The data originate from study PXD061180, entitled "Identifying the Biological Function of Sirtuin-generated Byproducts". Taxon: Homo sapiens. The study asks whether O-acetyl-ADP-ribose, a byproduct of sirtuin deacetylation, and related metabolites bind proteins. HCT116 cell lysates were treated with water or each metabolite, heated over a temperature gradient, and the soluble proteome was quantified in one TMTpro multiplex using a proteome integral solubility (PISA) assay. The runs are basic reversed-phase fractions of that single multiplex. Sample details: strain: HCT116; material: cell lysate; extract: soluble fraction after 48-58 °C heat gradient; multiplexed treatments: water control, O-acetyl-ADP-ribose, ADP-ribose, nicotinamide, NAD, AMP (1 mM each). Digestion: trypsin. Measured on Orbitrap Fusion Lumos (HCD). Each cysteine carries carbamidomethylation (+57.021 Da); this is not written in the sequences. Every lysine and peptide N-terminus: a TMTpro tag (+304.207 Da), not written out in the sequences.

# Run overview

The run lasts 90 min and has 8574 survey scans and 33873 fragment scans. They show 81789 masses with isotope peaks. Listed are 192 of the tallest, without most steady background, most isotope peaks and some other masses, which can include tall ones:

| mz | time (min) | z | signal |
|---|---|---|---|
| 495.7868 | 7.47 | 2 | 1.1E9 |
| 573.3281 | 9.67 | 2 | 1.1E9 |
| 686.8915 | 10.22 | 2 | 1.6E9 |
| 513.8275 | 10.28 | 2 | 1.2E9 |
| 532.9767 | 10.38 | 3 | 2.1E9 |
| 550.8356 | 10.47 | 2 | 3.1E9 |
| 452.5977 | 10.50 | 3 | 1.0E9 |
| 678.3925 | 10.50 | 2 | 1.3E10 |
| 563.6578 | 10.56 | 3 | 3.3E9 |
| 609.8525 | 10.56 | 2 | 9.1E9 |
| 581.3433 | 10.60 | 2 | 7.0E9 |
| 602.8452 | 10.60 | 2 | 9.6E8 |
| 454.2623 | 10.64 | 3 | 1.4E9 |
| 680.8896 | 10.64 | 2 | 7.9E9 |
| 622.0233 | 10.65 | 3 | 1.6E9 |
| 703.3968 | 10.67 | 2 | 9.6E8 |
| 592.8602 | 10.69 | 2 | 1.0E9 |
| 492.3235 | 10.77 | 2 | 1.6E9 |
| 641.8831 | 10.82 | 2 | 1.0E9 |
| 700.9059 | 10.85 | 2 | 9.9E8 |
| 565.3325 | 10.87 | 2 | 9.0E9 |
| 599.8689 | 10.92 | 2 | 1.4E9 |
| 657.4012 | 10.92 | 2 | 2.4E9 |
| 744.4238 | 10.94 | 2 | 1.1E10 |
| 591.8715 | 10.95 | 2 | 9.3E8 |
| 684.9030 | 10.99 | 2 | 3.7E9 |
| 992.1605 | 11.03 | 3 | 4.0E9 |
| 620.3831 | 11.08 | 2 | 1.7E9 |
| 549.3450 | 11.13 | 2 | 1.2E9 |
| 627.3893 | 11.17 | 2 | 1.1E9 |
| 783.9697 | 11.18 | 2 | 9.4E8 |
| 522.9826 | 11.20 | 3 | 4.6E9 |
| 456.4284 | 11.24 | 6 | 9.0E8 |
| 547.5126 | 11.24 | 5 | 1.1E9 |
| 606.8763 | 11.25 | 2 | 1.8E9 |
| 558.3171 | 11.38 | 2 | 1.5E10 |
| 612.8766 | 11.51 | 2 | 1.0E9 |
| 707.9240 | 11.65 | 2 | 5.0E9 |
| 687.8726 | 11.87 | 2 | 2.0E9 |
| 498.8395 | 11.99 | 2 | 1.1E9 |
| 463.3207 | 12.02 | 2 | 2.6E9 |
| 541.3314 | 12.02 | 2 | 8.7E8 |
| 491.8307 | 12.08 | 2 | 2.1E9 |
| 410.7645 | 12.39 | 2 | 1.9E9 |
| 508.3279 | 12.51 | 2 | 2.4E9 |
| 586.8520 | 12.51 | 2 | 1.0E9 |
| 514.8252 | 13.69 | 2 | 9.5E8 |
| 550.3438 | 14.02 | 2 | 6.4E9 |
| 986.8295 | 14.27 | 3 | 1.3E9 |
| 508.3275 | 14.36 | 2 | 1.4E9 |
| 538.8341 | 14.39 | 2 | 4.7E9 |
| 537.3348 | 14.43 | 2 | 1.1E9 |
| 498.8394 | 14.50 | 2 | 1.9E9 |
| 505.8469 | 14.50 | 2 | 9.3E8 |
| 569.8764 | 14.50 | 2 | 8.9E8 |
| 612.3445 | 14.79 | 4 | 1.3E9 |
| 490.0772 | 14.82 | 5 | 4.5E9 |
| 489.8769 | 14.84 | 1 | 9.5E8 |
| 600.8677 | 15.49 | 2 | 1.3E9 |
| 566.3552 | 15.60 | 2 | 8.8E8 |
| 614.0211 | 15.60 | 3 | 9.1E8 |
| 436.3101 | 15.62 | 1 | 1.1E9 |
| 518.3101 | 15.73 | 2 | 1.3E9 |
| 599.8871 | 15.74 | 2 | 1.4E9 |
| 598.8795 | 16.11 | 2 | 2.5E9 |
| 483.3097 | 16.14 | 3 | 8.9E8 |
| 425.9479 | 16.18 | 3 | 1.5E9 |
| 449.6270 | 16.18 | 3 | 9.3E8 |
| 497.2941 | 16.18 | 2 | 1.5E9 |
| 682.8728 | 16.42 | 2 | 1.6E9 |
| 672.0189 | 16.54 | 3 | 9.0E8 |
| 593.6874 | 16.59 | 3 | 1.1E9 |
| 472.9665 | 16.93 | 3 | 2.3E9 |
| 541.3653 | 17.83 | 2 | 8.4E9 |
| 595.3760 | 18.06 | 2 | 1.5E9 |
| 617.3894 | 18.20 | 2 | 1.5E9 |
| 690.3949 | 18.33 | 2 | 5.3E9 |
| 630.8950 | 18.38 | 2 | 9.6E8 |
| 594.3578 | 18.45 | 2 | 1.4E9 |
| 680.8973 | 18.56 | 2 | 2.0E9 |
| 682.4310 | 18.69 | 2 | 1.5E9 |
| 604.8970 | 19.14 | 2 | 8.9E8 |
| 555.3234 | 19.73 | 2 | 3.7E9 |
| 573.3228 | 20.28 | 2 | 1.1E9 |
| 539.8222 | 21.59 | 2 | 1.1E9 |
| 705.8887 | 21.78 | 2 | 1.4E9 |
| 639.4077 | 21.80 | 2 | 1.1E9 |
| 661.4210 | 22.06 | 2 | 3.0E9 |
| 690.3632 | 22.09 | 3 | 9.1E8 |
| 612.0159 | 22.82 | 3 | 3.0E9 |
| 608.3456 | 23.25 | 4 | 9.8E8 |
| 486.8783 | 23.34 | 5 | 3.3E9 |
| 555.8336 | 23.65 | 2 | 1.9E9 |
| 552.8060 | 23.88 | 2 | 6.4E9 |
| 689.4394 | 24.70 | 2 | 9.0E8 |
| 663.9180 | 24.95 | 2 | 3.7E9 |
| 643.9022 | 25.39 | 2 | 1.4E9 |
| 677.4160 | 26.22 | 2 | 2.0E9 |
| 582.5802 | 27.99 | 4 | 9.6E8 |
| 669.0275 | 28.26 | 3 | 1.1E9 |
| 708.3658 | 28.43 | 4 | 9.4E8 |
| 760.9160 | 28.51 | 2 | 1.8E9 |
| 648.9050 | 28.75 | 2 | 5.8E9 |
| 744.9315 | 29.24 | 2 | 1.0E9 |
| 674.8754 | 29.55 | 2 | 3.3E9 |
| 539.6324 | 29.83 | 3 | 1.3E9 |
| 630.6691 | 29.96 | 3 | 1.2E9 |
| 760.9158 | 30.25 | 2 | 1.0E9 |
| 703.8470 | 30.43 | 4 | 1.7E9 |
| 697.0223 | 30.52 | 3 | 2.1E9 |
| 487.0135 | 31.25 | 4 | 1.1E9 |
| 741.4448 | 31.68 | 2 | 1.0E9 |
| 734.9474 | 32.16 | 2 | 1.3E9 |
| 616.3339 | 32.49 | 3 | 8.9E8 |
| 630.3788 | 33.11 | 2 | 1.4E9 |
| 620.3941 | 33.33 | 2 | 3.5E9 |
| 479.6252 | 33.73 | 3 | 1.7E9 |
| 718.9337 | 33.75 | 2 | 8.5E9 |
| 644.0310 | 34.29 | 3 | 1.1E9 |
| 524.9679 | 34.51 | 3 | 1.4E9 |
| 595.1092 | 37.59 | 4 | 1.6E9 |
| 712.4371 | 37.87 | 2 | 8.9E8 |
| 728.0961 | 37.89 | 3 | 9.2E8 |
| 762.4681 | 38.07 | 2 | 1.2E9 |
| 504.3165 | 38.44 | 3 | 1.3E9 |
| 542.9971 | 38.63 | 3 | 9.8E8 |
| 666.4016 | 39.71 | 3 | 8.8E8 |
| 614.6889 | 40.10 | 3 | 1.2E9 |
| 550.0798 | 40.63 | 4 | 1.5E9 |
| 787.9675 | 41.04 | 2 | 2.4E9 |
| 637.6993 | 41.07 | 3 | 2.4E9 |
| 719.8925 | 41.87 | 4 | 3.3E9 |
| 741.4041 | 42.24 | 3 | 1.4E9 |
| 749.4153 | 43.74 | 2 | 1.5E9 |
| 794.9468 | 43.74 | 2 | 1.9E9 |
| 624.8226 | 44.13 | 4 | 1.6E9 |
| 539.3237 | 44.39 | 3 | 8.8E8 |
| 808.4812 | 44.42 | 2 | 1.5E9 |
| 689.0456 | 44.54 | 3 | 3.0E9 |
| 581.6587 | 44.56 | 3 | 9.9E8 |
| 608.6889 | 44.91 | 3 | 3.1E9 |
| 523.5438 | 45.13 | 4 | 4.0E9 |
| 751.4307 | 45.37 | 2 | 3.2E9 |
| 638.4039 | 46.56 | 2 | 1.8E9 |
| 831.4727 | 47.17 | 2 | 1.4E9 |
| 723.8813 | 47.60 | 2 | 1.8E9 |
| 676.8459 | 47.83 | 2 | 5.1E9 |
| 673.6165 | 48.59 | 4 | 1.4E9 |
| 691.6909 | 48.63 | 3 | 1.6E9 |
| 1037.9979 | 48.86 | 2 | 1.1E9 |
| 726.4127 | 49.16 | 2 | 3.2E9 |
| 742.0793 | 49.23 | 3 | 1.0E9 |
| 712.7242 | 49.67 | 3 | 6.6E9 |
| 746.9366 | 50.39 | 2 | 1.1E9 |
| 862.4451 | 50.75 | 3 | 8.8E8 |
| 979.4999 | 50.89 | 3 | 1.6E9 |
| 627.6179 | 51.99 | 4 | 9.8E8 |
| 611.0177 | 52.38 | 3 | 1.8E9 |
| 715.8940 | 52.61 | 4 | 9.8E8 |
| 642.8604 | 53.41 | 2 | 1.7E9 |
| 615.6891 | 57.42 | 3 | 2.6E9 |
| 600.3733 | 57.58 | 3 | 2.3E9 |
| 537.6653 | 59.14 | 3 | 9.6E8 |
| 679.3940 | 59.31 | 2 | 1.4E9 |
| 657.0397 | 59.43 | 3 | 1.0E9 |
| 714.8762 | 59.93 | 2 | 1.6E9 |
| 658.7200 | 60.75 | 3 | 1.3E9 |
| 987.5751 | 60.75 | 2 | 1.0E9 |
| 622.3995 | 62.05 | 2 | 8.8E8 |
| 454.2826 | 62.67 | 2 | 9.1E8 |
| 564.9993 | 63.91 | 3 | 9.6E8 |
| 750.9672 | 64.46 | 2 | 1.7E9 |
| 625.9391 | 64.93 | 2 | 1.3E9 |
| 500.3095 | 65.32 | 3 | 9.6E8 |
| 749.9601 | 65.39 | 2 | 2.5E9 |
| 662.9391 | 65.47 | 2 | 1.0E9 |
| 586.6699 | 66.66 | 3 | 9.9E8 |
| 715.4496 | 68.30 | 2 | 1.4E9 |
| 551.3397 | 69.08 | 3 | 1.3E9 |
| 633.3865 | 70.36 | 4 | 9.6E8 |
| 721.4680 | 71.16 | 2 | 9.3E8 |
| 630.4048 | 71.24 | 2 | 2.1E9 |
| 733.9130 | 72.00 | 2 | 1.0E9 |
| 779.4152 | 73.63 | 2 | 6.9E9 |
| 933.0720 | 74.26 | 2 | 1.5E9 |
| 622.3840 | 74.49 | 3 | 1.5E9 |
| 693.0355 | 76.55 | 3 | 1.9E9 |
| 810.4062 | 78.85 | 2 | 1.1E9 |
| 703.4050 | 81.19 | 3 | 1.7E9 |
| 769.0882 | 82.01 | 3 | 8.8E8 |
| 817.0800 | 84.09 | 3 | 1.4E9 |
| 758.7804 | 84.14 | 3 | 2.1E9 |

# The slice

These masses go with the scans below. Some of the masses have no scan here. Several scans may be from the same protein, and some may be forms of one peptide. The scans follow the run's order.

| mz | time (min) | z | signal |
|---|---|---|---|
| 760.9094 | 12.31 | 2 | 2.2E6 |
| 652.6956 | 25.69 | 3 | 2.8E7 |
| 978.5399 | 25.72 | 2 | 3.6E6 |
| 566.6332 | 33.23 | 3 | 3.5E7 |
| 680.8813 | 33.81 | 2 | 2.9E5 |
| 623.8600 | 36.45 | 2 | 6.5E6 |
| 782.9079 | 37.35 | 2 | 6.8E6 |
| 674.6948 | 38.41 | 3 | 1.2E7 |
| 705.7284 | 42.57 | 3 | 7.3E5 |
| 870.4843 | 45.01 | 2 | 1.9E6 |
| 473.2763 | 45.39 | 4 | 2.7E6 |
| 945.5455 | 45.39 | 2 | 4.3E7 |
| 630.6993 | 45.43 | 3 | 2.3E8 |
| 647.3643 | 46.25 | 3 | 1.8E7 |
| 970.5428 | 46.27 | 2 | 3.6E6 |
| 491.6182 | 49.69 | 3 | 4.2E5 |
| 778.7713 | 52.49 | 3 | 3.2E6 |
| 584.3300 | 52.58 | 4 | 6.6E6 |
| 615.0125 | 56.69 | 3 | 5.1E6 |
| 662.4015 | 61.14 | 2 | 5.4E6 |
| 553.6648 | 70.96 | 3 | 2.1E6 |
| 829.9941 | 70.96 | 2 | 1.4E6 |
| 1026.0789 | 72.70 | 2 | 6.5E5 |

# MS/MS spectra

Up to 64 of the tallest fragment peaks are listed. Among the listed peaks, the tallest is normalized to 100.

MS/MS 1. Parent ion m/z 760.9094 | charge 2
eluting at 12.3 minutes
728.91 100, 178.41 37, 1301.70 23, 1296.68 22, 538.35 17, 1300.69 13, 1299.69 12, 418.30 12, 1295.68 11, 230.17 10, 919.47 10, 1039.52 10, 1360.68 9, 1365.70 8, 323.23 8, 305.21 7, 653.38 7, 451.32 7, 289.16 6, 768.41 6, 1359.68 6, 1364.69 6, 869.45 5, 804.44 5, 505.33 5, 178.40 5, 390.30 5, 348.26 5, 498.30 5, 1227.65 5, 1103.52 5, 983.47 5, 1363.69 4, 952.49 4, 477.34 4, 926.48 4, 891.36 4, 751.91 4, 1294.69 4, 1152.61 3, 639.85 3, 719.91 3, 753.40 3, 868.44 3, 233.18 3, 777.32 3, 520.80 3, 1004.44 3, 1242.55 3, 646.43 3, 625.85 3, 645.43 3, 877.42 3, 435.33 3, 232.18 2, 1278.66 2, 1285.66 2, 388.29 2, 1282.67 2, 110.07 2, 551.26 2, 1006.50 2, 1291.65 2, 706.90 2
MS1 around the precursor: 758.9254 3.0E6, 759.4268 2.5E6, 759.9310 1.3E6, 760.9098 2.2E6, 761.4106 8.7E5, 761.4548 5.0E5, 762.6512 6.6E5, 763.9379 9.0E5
Best hit: LSM[Oxidation]TDDSK (high)
Protein: Dual E2 ubiquitin-conjugating enzyme/E3 ubiquitin-protein ligase BIRC6 (BIRC6, Q9NR09)
Peaks accounted for:
* 305.21 = intact tag
* 390.30 = a1
* 418.30 = b1
* 451.32 = y1
* 477.34 = a2
* 505.33 = b2
* 538.35 = y2
* 653.38 = y3
* 728.91 = precursor-CH4SO(2+)
* 751.91 = precursor-H2O(2+)
* 768.41 = y4
* 804.44 = b5-CH4SO
* 868.44 = b5
* 869.45 = y5
* 919.47 = b6-CH4SO
* 952.49 = y6-CH4SO
* 983.47 = b6
* 1006.50 = b7-CH4SO
* 1039.52 = y7-CH4SO
* 1103.52 = y7

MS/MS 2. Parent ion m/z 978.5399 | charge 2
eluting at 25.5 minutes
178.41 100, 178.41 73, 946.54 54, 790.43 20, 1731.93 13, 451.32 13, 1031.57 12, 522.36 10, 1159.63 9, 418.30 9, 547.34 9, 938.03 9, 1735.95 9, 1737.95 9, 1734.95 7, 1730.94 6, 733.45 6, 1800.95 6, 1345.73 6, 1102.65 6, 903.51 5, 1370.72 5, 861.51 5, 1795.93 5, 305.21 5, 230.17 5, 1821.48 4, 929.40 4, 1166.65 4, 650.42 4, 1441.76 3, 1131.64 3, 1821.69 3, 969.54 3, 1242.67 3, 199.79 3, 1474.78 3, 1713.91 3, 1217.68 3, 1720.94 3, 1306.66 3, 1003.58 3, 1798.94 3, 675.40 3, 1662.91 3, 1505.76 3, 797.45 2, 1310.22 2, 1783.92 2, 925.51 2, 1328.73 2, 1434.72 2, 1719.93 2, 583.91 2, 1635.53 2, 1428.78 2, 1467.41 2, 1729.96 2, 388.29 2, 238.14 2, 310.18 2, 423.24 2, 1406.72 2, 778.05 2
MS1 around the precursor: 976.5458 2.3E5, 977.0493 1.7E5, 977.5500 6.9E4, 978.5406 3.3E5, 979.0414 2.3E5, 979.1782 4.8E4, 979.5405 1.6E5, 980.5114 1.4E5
Best hit: LEQDLQQM[Oxidation]QAK (high)
Protein: Nucleoprotein TPR (TPR, P12270)
Peaks accounted for:
* 305.21 = intact tag
* 418.30 = b1
* 451.32 = y1
* 522.36 = y2
* 547.34 = b2
* 650.42 = y3
* 675.40 = b3
* 733.45 = y4-CH4SO
* 790.43 = b4
* 797.45 = y4
* 861.51 = y5-CH4SO
* 903.51 = b5
* 925.51 = y5
* 946.54 = precursor-CH4SO(2+)
* 969.54 = precursor-H2O(2+)
* 1003.58 = a6
* 1031.57 = b6
* 1102.65 = y7-CH4SO
* 1131.64 = a7
* 1159.63 = b7
* 1166.65 = y7
* 1217.68 = y8-CH4SO
* 1242.67 = b8-CH4SO
* 1306.66 = b8
* 1345.73 = y9-CH4SO
* 1370.72 = b9-CH4SO
* 1434.72 = b9
* 1441.76 = b10-CH4SO
* 1474.78 = y10-CH4SO
* 1505.76 = b10

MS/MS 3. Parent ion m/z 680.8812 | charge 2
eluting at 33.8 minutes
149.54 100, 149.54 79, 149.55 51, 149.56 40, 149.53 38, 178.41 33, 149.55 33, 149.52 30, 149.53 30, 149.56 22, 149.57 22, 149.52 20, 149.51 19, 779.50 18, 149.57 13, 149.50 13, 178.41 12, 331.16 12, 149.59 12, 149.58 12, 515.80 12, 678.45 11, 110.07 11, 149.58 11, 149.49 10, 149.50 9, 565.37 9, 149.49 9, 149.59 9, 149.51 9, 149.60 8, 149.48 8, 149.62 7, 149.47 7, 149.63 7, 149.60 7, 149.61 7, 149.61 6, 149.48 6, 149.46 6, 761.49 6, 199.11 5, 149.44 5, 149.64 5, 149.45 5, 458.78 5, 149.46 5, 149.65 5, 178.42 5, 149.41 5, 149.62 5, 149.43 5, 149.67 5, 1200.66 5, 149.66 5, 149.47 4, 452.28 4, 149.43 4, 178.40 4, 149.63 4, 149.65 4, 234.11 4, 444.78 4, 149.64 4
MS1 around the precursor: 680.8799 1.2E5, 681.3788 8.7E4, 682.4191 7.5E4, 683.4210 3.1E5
Best hit: FLITHNPTN (medium)
Protein: Protein tyrosine phosphatase type IVA 1 (PTP4A1, Q93096) (or a close relative), if the peptide is right
Peaks accounted for:
* 110.07 = Imm-H
* 234.11 = y2
* 331.16 = y3
* 452.28 = b1
* 458.78 = b5(2+)
* 515.80 = b6(2+)
* 565.37 = b2
* 678.45 = b3
* 761.49 = b4-H2O
* 779.50 = b4

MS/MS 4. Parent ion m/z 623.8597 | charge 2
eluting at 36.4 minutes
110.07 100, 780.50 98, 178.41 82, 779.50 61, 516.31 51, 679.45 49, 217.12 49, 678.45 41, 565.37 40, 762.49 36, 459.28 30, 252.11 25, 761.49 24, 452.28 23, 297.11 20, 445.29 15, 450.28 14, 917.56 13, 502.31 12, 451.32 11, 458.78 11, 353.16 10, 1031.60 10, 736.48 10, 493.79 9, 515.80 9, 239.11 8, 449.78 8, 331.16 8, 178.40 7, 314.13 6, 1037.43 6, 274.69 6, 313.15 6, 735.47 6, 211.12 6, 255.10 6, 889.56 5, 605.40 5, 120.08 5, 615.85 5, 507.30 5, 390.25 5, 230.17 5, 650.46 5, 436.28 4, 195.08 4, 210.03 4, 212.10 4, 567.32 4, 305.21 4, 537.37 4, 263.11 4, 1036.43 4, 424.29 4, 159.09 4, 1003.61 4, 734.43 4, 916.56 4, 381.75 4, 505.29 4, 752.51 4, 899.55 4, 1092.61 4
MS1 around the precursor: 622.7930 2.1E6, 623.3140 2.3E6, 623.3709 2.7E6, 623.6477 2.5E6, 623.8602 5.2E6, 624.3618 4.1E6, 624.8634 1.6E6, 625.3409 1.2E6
Best hit: FLITHNPT (high)
Protein: Protein tyrosine phosphatase type IVA 1 (PTP4A1, Q93096) (or a close relative)
Peaks accounted for:
* 110.07 = Imm-H
* 120.08 = Imm-F
* 217.12 = y2
* 305.21 = intact tag
* 313.15 = y3-H2O
* 314.13 = y3-NH3
* 331.16 = y3
* 353.16 = internal THN
* 424.29 = a1
* 449.78 = b5-H2O(2+)
* 452.28 = b1
* 458.78 = b5(2+)
* 515.80 = b6(2+)
* 537.37 = a2
* 565.37 = b2
* 650.46 = a3
* 678.45 = b3
* 761.49 = b4-H2O
* 779.50 = b4
* 916.56 = b5

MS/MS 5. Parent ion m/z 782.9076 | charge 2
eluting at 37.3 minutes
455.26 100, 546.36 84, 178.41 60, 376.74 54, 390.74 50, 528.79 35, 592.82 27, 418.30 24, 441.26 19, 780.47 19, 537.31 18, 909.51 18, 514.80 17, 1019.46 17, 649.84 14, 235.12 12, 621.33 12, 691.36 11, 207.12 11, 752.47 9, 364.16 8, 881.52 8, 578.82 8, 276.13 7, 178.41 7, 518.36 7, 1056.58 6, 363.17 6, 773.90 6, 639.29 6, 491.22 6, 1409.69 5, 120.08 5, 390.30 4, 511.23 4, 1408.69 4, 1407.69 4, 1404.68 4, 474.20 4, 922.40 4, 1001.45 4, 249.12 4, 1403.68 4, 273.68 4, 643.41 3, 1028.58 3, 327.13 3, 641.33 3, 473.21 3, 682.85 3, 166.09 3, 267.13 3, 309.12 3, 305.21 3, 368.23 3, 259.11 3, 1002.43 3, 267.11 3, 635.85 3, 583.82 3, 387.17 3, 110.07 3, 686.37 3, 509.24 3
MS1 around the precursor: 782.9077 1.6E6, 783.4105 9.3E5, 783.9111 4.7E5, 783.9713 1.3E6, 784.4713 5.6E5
Best hit: LQPHEFQGGTF (high)
Protein: Dihydrolipoyllysine-residue acetyltransferase component of pyruvate dehydrogenase complex, mitochondrial (DLAT, P10515)
Peaks accounted for:
* 110.07 = Imm-H
* 120.08 = Imm-F
* 166.09 = y1
* 207.12 = internal PH-CO
* 235.12 = internal PH
* 249.12 = y2-H2O
* 267.11 = internal HE
* 267.13 = y2
* 276.13 = internal FQ
* 305.21 = intact tag
* 363.17 = y4-H2O
* 364.16 = internal PHE
* 390.30 = a1
* 418.30 = b1
* 455.26 = b5(2+)
* 491.22 = y5-H2O
* 509.24 = y5
* 511.23 = internal PHEF
* 518.36 = a2
* 528.79 = b6(2+)
* 546.36 = b2
* 583.82 = b7-H2O(2+)
* 592.82 = b7(2+)
* 621.33 = b8(2+)
* 639.29 = internal PHEFQ
* 641.33 = b9-NH3(2+)
* 643.41 = b3
* 649.84 = b9(2+)
* 691.36 = b10-H2O(2+)
* 752.47 = a4
* 773.90 = precursor-H2O(2+)
* 780.47 = b4
* 881.52 = a5
* 909.51 = b5
* 922.40 = y8
* 1001.45 = y9-H2O
* 1002.43 = y9-NH3
* 1019.46 = y9
* 1028.58 = a6
* 1056.58 = b6

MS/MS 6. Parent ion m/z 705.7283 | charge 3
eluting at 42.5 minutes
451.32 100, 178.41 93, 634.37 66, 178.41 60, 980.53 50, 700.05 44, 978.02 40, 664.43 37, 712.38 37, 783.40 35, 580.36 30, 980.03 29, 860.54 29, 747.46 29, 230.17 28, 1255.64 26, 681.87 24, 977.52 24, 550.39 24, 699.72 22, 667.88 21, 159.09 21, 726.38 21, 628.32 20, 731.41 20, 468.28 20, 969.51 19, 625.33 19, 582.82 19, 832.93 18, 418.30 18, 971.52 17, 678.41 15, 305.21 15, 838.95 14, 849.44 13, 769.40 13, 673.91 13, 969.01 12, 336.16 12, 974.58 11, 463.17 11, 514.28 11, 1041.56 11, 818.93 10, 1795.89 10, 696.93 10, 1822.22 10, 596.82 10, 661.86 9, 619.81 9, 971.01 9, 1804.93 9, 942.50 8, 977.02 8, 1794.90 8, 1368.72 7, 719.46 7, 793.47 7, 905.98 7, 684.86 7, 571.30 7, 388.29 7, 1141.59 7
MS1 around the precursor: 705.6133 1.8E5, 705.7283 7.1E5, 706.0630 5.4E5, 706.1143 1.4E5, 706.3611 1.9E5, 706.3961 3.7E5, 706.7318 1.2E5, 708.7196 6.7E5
Best hit: LTDIINND[Dehydrated]HENVK (fairly high)
Protein: Glycerol-3-phosphate dehydrogenase 1-like protein (GPD1L, Q8N335)
Peaks accounted for:
* 305.21 = intact tag
* 418.30 = b1
* 451.32 = y1
* 463.17 = internal NND[Dehydrated]H
* 514.28 = y6(2+)
* 550.39 = y2
* 571.30 = y7(2+)
* 619.81 = y8-NH3(2+)
* 628.32 = y8(2+)
* 634.37 = b3
* 661.86 = b9(2+)
* 664.43 = y3
* 684.86 = y9(2+)
* 699.72 = precursor-H2O(3+)
* 700.05 = precursor-NH3(3+)
* 719.46 = a4
* 726.38 = b10(2+)
* 747.46 = b4
* 783.40 = b11(2+)
* 793.47 = y4
* 832.93 = b12(2+)
* 849.44 = y12(2+)
* 860.54 = b5
* 974.58 = b6
* 1141.59 = y7
* 1255.64 = y8
* 1368.72 = y9

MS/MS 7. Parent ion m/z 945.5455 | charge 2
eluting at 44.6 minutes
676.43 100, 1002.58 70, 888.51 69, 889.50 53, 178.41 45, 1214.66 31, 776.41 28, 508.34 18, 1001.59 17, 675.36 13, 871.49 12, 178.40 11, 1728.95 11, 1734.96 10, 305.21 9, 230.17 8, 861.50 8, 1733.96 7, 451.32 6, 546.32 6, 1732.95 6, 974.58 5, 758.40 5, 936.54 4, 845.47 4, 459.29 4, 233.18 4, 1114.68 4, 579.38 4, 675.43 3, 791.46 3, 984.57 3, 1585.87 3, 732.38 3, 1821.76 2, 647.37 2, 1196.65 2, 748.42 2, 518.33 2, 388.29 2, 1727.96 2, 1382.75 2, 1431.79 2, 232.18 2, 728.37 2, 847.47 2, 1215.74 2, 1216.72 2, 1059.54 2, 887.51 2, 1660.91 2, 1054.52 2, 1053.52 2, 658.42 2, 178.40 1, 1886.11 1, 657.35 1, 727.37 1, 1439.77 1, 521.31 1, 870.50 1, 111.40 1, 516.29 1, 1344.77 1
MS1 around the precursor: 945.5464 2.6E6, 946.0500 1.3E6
Best hit: PGSETIIPDPAGK (high)
Protein: Peroxiredoxin-4 (PRDX4, Q13162)
Peaks accounted for:
* 305.21 = intact tag
* 451.32 = y1
* 459.29 = b2
* 508.34 = y2
* 518.33 = a3
* 546.32 = b3
* 579.38 = y3
* 647.37 = a4
* 657.35 = b4-H2O
* 658.42 = y4-H2O
* 675.36 = b4
* 676.43 = y4
* 748.42 = a5
* 758.40 = b5-H2O
* 776.41 = b5
* 791.46 = y5
* 861.50 = a6
* 870.50 = y6-H2O
* 871.49 = b6-H2O
* 888.51 = y6
* 889.50 = b6
* 936.54 = precursor-H2O(2+)
* 974.58 = a7
* 984.57 = b7-H2O
* 1001.59 = y7
* 1002.58 = b7
* 1114.68 = y8
* 1196.65 = b9-H2O
* 1214.66 = b9
* 1344.77 = y10
* 1382.75 = b11
* 1431.79 = y11
* 1439.77 = b12

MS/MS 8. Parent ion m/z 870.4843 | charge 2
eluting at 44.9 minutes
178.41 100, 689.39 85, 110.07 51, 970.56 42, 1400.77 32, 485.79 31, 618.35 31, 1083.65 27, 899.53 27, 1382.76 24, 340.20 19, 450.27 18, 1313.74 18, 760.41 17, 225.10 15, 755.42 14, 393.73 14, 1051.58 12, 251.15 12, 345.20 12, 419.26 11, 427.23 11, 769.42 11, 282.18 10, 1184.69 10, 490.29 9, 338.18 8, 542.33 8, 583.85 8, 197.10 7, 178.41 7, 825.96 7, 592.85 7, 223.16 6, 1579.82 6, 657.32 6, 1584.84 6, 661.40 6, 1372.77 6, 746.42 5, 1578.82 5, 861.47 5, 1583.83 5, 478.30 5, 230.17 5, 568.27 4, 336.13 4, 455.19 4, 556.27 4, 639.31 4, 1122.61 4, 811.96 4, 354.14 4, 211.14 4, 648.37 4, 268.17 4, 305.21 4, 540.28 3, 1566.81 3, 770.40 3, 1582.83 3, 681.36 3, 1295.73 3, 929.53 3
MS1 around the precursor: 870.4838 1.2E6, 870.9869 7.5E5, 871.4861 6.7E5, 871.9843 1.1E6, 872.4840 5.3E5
Best hit: NAQAPLALTESHLA (high)
Protein: Dual E2 ubiquitin-conjugating enzyme/E3 ubiquitin-protein ligase BIRC6 (BIRC6, Q9NR09)
Peaks accounted for:
* 110.07 = Imm-H
* 197.10 = internal SH-CO
* 211.14 = internal PL
* 223.16 = internal HL-CO
* 225.10 = internal SH
* 251.15 = internal HL
* 282.18 = internal APL
* 305.21 = intact tag
* 336.13 = internal ESH-H2O
* 338.18 = internal SHL
* 340.20 = y3
* 354.14 = internal ESH
* 419.26 = b1
* 427.23 = y4
* 455.19 = internal TESH
* 490.29 = b2
* 556.27 = y5
* 618.35 = b3
* 639.31 = y6-H2O
* 657.32 = y6
* 661.40 = a4
* 689.39 = b4
* 760.41 = b12-H2O(2+)
* 769.42 = b12(2+)
* 770.40 = y7
* 825.96 = b13(2+)
* 899.53 = b6
* 970.56 = b7
* 1051.58 = y10
* 1083.65 = b8
* 1122.61 = y11
* 1184.69 = b9
* 1295.73 = b10-H2O
* 1313.74 = b10
* 1372.77 = a11
* 1382.76 = b11-H2O
* 1400.77 = b11

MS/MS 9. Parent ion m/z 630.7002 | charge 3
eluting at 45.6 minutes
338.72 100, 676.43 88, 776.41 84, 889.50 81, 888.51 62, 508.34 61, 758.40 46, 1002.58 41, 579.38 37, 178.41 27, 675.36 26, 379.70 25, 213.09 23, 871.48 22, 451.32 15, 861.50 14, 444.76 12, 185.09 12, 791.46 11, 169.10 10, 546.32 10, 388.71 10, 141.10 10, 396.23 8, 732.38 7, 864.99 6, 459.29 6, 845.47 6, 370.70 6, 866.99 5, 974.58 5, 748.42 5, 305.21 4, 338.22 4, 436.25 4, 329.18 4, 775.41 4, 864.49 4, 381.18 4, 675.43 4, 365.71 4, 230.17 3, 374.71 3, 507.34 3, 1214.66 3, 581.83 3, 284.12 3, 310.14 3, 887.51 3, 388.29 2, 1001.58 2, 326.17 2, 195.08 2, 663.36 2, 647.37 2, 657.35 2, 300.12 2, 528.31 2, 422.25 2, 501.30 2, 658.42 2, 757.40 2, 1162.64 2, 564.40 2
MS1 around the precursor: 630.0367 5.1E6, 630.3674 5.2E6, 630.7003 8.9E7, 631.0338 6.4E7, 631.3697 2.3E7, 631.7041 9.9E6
Same neutral mass as scan 7, in a different charge state. The peaks in common include scan 7's b7, b9, y1, y2, y3, y4, y5 and y6.
Best hit: PGSETIIPDPAGK (high)
Protein: Peroxiredoxin-4 (PRDX4, Q13162)
Peaks accounted for:
* 141.10 = internal PA-CO
* 169.10 = internal PA
* 185.09 = internal PD-CO
* 213.09 = internal PD
* 284.12 = internal DPA
* 305.21 = intact tag
* 310.14 = internal PDP
* 326.17 = internal IPD
* 338.72 = y4(2+)
* 381.18 = internal PDPA
* 396.23 = y5(2+)
* 436.25 = y6-NH3(2+)
* 444.76 = y6(2+)
* 451.32 = y1
* 459.29 = b2
* 501.30 = y7(2+)
* 508.34 = y2
* 528.31 = b3-H2O
* 546.32 = b3
* 579.38 = y3
* 647.37 = a4
* 657.35 = b4-H2O
* 658.42 = y4-H2O
* 675.36 = b4
* 676.43 = y4
* 748.42 = a5
* 758.40 = b5-H2O
* 776.41 = b5
* 791.46 = y5
* 861.50 = a6
* 871.48 = b6-H2O
* 888.51 = y6
* 889.50 = b6
* 974.58 = a7
* 1002.58 = b7
* 1214.66 = b9

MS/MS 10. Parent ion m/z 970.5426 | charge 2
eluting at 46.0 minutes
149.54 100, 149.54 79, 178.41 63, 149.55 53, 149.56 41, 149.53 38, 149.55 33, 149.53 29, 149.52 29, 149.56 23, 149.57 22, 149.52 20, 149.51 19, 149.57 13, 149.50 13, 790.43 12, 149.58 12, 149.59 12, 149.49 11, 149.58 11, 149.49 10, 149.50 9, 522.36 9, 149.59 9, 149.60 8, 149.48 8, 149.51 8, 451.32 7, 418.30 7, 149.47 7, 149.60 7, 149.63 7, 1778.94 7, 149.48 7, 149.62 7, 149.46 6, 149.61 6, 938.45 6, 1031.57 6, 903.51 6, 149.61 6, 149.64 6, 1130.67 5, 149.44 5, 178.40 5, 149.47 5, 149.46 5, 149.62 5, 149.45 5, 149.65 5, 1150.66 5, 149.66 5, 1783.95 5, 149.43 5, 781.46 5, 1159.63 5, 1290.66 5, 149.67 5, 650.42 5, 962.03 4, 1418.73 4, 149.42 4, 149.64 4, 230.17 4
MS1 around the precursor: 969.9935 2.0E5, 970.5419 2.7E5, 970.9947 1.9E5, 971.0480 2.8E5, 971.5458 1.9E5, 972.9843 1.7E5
Compared with scan 2, this peptide measures about 15.99 Da lighter. Recurring here: that scan's b1, b4, b5, b6, b7, y1, y2 and y3. Shifted by that mass: scan 2's b8 to 1290.66, b9 to 1418.73, y4 to 781.46, y7 to 1150.66.
Best hit: LEQDLQQMQAK (fairly high)
Protein: Nucleoprotein TPR (TPR, P12270)
Peaks accounted for:
* 418.30 = b1
* 451.32 = y1
* 522.36 = y2
* 650.42 = y3
* 781.46 = y4
* 790.43 = b4
* 903.51 = b5
* 962.03 = precursor-NH3(2+)
* 1031.57 = b6
* 1150.66 = y7
* 1159.63 = b7
* 1290.66 = b8
* 1418.73 = b9

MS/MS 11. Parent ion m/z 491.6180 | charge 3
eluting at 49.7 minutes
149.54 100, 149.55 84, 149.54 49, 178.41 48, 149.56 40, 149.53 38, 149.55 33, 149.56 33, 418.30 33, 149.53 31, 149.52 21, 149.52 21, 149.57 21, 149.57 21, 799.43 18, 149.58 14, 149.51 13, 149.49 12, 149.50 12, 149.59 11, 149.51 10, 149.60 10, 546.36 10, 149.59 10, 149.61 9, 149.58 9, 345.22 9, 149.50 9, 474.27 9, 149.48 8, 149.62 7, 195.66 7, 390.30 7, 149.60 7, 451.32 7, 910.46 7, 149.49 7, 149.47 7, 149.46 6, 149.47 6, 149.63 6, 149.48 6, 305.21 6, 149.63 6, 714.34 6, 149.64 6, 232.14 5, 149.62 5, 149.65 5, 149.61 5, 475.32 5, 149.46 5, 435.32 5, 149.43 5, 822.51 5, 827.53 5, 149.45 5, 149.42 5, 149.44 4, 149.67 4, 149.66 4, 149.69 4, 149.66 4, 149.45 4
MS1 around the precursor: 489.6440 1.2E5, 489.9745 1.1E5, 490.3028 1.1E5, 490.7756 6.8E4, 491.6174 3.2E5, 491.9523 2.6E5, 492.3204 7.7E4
Best hit: IQQLT[Dehydrated]EEIGR (very low); alternatively IQQLTE[Dehydrated]EIGR (very low)
Too few site-determining ions to place the modification firmly.
Protein: Nucleoprotein TPR (TPR, P12270), if the peptide is right
Peaks accounted for (best match):
* 232.14 = y2
* 305.21 = intact tag
* 345.22 = y3
* 390.30 = a1
* 418.30 = b1
* 474.27 = y4
* 546.36 = b2
* 799.43 = y7
* 910.46 = y8-NH3

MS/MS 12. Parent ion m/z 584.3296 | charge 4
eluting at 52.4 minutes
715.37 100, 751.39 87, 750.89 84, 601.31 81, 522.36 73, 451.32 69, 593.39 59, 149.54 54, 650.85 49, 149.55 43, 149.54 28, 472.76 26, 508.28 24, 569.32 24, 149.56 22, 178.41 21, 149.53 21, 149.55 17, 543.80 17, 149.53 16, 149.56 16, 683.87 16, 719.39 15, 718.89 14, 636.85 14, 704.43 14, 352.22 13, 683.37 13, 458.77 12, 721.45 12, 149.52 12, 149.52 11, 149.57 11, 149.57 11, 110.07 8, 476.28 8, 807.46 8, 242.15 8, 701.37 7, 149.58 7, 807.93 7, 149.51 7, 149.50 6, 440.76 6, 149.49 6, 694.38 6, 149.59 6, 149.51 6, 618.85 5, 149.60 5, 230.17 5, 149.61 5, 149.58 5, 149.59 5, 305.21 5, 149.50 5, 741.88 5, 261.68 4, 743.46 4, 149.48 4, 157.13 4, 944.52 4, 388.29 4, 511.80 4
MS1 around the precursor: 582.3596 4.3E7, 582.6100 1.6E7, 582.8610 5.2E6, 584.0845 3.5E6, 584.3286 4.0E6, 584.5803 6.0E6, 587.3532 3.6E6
Best hit: ELM[Oxidation]LHAADVEALQAAK (high)
Protein: Nucleoprotein TPR (TPR, P12270)
Peaks accounted for:
* 110.07 = Imm-H
* 242.15 = internal LQ
* 261.68 = y2(2+)
* 305.21 = intact tag
* 451.32 = y1
* 472.76 = b5(2+)
* 508.28 = b6(2+)
* 522.36 = y2
* 543.80 = b7(2+)
* 593.39 = y3
* 601.31 = b8(2+)
* 650.85 = b9(2+)
* 694.38 = b3
* 704.43 = y4-NH3
* 715.37 = b10(2+)
* 721.45 = y4
* 741.88 = b11-H2O(2+)
* 743.46 = b4-CH4SO
* 750.89 = b11(2+)
* 751.39 = b11(2+) iso1
* 807.46 = b4
* 944.52 = b5

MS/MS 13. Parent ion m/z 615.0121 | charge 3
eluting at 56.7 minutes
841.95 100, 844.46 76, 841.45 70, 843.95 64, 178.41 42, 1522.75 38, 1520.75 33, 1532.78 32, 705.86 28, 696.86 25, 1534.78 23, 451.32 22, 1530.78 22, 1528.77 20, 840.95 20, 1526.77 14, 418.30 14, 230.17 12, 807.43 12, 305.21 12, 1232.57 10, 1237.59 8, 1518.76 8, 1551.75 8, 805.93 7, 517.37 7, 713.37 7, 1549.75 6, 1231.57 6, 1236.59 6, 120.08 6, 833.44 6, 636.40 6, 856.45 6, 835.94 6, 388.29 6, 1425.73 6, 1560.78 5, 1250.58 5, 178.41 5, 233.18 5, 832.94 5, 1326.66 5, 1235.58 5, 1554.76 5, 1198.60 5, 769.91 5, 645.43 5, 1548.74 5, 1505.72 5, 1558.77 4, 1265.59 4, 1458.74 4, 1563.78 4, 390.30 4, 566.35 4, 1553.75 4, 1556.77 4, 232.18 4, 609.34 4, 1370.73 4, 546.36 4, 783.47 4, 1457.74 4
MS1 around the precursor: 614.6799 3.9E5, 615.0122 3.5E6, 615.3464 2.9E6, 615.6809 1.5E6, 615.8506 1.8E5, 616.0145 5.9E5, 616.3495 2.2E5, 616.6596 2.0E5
Best hit: no peptide assigned

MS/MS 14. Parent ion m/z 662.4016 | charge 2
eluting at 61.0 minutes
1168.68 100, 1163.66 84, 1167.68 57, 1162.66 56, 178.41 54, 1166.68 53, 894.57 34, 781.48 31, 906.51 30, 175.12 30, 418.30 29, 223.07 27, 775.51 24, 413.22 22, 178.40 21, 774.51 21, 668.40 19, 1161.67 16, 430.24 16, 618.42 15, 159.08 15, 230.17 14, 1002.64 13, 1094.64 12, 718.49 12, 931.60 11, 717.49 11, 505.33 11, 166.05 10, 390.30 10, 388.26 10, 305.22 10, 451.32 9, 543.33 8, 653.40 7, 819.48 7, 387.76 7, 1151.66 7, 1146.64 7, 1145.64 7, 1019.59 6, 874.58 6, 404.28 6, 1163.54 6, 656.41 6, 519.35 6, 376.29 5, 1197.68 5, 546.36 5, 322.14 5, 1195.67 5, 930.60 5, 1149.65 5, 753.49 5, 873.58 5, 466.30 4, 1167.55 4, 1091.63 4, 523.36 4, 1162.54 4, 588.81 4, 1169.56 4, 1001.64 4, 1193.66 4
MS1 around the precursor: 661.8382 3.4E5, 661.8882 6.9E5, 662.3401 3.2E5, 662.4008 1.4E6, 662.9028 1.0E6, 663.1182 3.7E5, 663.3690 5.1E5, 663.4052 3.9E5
Best hit: LSYLLPSAR (high)
Protein: Dual E2 ubiquitin-conjugating enzyme/E3 ubiquitin-protein ligase BIRC6 (BIRC6, Q9NR09)
Peaks accounted for:
* 175.12 = y1
* 305.22 = intact tag
* 390.30 = a1
* 413.22 = y4-NH3
* 418.30 = b1
* 430.24 = y4
* 505.33 = b2
* 543.33 = y5
* 653.40 = precursor-H2O(2+)
* 656.41 = y6
* 668.40 = b3
* 753.49 = a4
* 781.48 = b4
* 819.48 = y7
* 894.57 = b5
* 906.51 = y8

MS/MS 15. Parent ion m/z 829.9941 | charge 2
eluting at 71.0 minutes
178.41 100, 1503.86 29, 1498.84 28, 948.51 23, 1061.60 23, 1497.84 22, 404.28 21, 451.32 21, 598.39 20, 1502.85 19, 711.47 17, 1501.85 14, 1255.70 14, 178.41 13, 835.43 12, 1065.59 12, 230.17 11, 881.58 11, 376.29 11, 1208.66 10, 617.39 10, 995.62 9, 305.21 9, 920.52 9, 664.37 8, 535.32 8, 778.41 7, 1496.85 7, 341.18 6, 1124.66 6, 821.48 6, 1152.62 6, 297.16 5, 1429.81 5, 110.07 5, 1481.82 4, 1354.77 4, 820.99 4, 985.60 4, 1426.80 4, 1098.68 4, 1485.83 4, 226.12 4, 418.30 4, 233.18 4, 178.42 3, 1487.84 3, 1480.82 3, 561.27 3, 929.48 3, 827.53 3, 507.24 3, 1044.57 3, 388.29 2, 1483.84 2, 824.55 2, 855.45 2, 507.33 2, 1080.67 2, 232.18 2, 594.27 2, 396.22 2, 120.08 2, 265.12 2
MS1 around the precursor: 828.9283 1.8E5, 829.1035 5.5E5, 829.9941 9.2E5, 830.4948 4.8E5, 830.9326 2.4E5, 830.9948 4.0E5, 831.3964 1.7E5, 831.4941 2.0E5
Best hit: VMENGLLFK (high)
Protein: Glycerol-3-phosphate dehydrogenase 1-like protein (GPD1L, Q8N335)
Peaks accounted for:
* 120.08 = Imm-F
* 305.21 = intact tag
* 376.29 = a1
* 404.28 = b1
* 451.32 = y1
* 507.33 = a2
* 535.32 = b2
* 598.39 = y2
* 664.37 = b3
* 711.47 = y3
* 778.41 = b4
* 820.99 = precursor-H2O(2+)
* 821.48 = precursor-NH3(2+)
* 824.55 = y4
* 835.43 = b5
* 881.58 = y5
* 920.52 = a6
* 948.51 = b6
* 995.62 = y6
* 1044.57 = b7-NH3
* 1061.60 = b7
* 1124.66 = y7
* 1208.66 = b8
* 1255.70 = y8

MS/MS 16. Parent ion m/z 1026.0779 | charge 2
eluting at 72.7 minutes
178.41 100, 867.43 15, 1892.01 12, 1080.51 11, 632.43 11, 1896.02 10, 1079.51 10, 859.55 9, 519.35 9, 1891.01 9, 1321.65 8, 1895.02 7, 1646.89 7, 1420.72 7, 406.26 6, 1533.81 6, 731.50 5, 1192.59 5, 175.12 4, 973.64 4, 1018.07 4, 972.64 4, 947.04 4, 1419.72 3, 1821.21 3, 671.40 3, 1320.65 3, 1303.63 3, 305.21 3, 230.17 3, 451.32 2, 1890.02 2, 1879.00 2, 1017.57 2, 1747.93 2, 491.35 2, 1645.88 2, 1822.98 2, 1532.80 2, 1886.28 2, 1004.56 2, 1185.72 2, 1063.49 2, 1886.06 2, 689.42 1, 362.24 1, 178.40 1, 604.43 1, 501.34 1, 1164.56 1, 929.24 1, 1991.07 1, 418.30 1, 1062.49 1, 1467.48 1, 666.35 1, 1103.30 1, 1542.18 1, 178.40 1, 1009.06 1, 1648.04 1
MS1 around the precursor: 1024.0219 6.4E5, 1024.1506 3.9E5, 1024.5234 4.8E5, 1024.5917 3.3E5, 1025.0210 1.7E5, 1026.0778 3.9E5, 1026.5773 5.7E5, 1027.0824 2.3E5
Best hit: TLLVQLPDSNYNTLR (high)
Protein: GEM-interacting protein (GMIP, Q9P107)
Peaks accounted for:
* 175.12 = y1
* 305.21 = intact tag
* 406.26 = b1
* 491.35 = a2
* 501.34 = b2-H2O
* 519.35 = b2
* 604.43 = a3
* 632.43 = b3
* 666.35 = y5
* 731.50 = b4
* 859.55 = b5
* 867.43 = y7
* 972.64 = b6
* 973.64 = b6 iso1
* 1062.49 = y9-NH3
* 1079.51 = y9
* 1080.51 = y9 iso1
* 1192.59 = y10
* 1303.63 = y11-NH3
* 1320.65 = y11
* 1419.72 = y12
* 1532.80 = y13
* 1645.88 = y14

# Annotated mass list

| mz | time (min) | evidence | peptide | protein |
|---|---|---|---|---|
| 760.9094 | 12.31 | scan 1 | LSM[Oxidation]TDDSK | BIRC6 |
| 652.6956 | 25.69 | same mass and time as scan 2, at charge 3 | LEQDLQQM[Oxidation]QAK | TPR |
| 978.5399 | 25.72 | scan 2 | LEQDLQQM[Oxidation]QAK | TPR |
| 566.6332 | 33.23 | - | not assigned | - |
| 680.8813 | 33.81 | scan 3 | FLITHNPTN (uncertain) | PTP4A1 (or a close relative), if the peptide is right |
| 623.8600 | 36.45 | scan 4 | FLITHNPT | PTP4A1 (or a close relative) |
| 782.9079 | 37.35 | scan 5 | LQPHEFQGGTF | DLAT |
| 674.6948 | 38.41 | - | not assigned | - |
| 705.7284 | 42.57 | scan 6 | LTDIINND[Dehydrated]HENVK | GPD1L |
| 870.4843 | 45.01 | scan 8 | NAQAPLALTESHLA | BIRC6 |
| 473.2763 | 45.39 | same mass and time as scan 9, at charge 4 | PGSETIIPDPAGK | PRDX4 |
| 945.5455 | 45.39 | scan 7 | PGSETIIPDPAGK | PRDX4 |
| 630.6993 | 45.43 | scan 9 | PGSETIIPDPAGK | PRDX4 |
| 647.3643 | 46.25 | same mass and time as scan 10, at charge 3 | LEQDLQQMQAK | TPR |
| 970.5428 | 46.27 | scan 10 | LEQDLQQMQAK | TPR |
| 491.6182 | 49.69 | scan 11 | IQQLT[Dehydrated]EEIGR (only a guess) | TPR, if the peptide is right |
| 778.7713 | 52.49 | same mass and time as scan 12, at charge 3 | ELM[Oxidation]LHAADVEALQAAK | TPR |
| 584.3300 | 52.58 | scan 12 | ELM[Oxidation]LHAADVEALQAAK | TPR |
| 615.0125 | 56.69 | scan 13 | not assigned | - |
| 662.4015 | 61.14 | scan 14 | LSYLLPSAR | BIRC6 |
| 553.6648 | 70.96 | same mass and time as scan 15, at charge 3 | VMENGLLFK | GPD1L |
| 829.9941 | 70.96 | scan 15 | VMENGLLFK | GPD1L |
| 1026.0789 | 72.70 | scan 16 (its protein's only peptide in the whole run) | TLLVQLPDSNYNTLR | GMIP (rests on one peptide) |

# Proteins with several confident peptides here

- Scans 1, 8 and 14: 3 peptides of Dual E2 ubiquitin-conjugating enzyme/E3 ubiquitin-protein ligase BIRC6 (BIRC6, Q9NR09). These scans cover residues 259-267, 3577-3584 and 3598-3611 of its 4857 residues.
- Scans 2, 10 and 12: 2 peptides of Nucleoprotein TPR (TPR, P12270). These scans cover residues 1085-1100 and 1286-1296 of its 2363 residues. Scan 11 may belong here too.
- Scans 6 and 15: 2 peptides of Glycerol-3-phosphate dehydrogenase 1-like protein (GPD1L, Q8N335). These scans cover residues 52-64 and 172-180 of its 351 residues.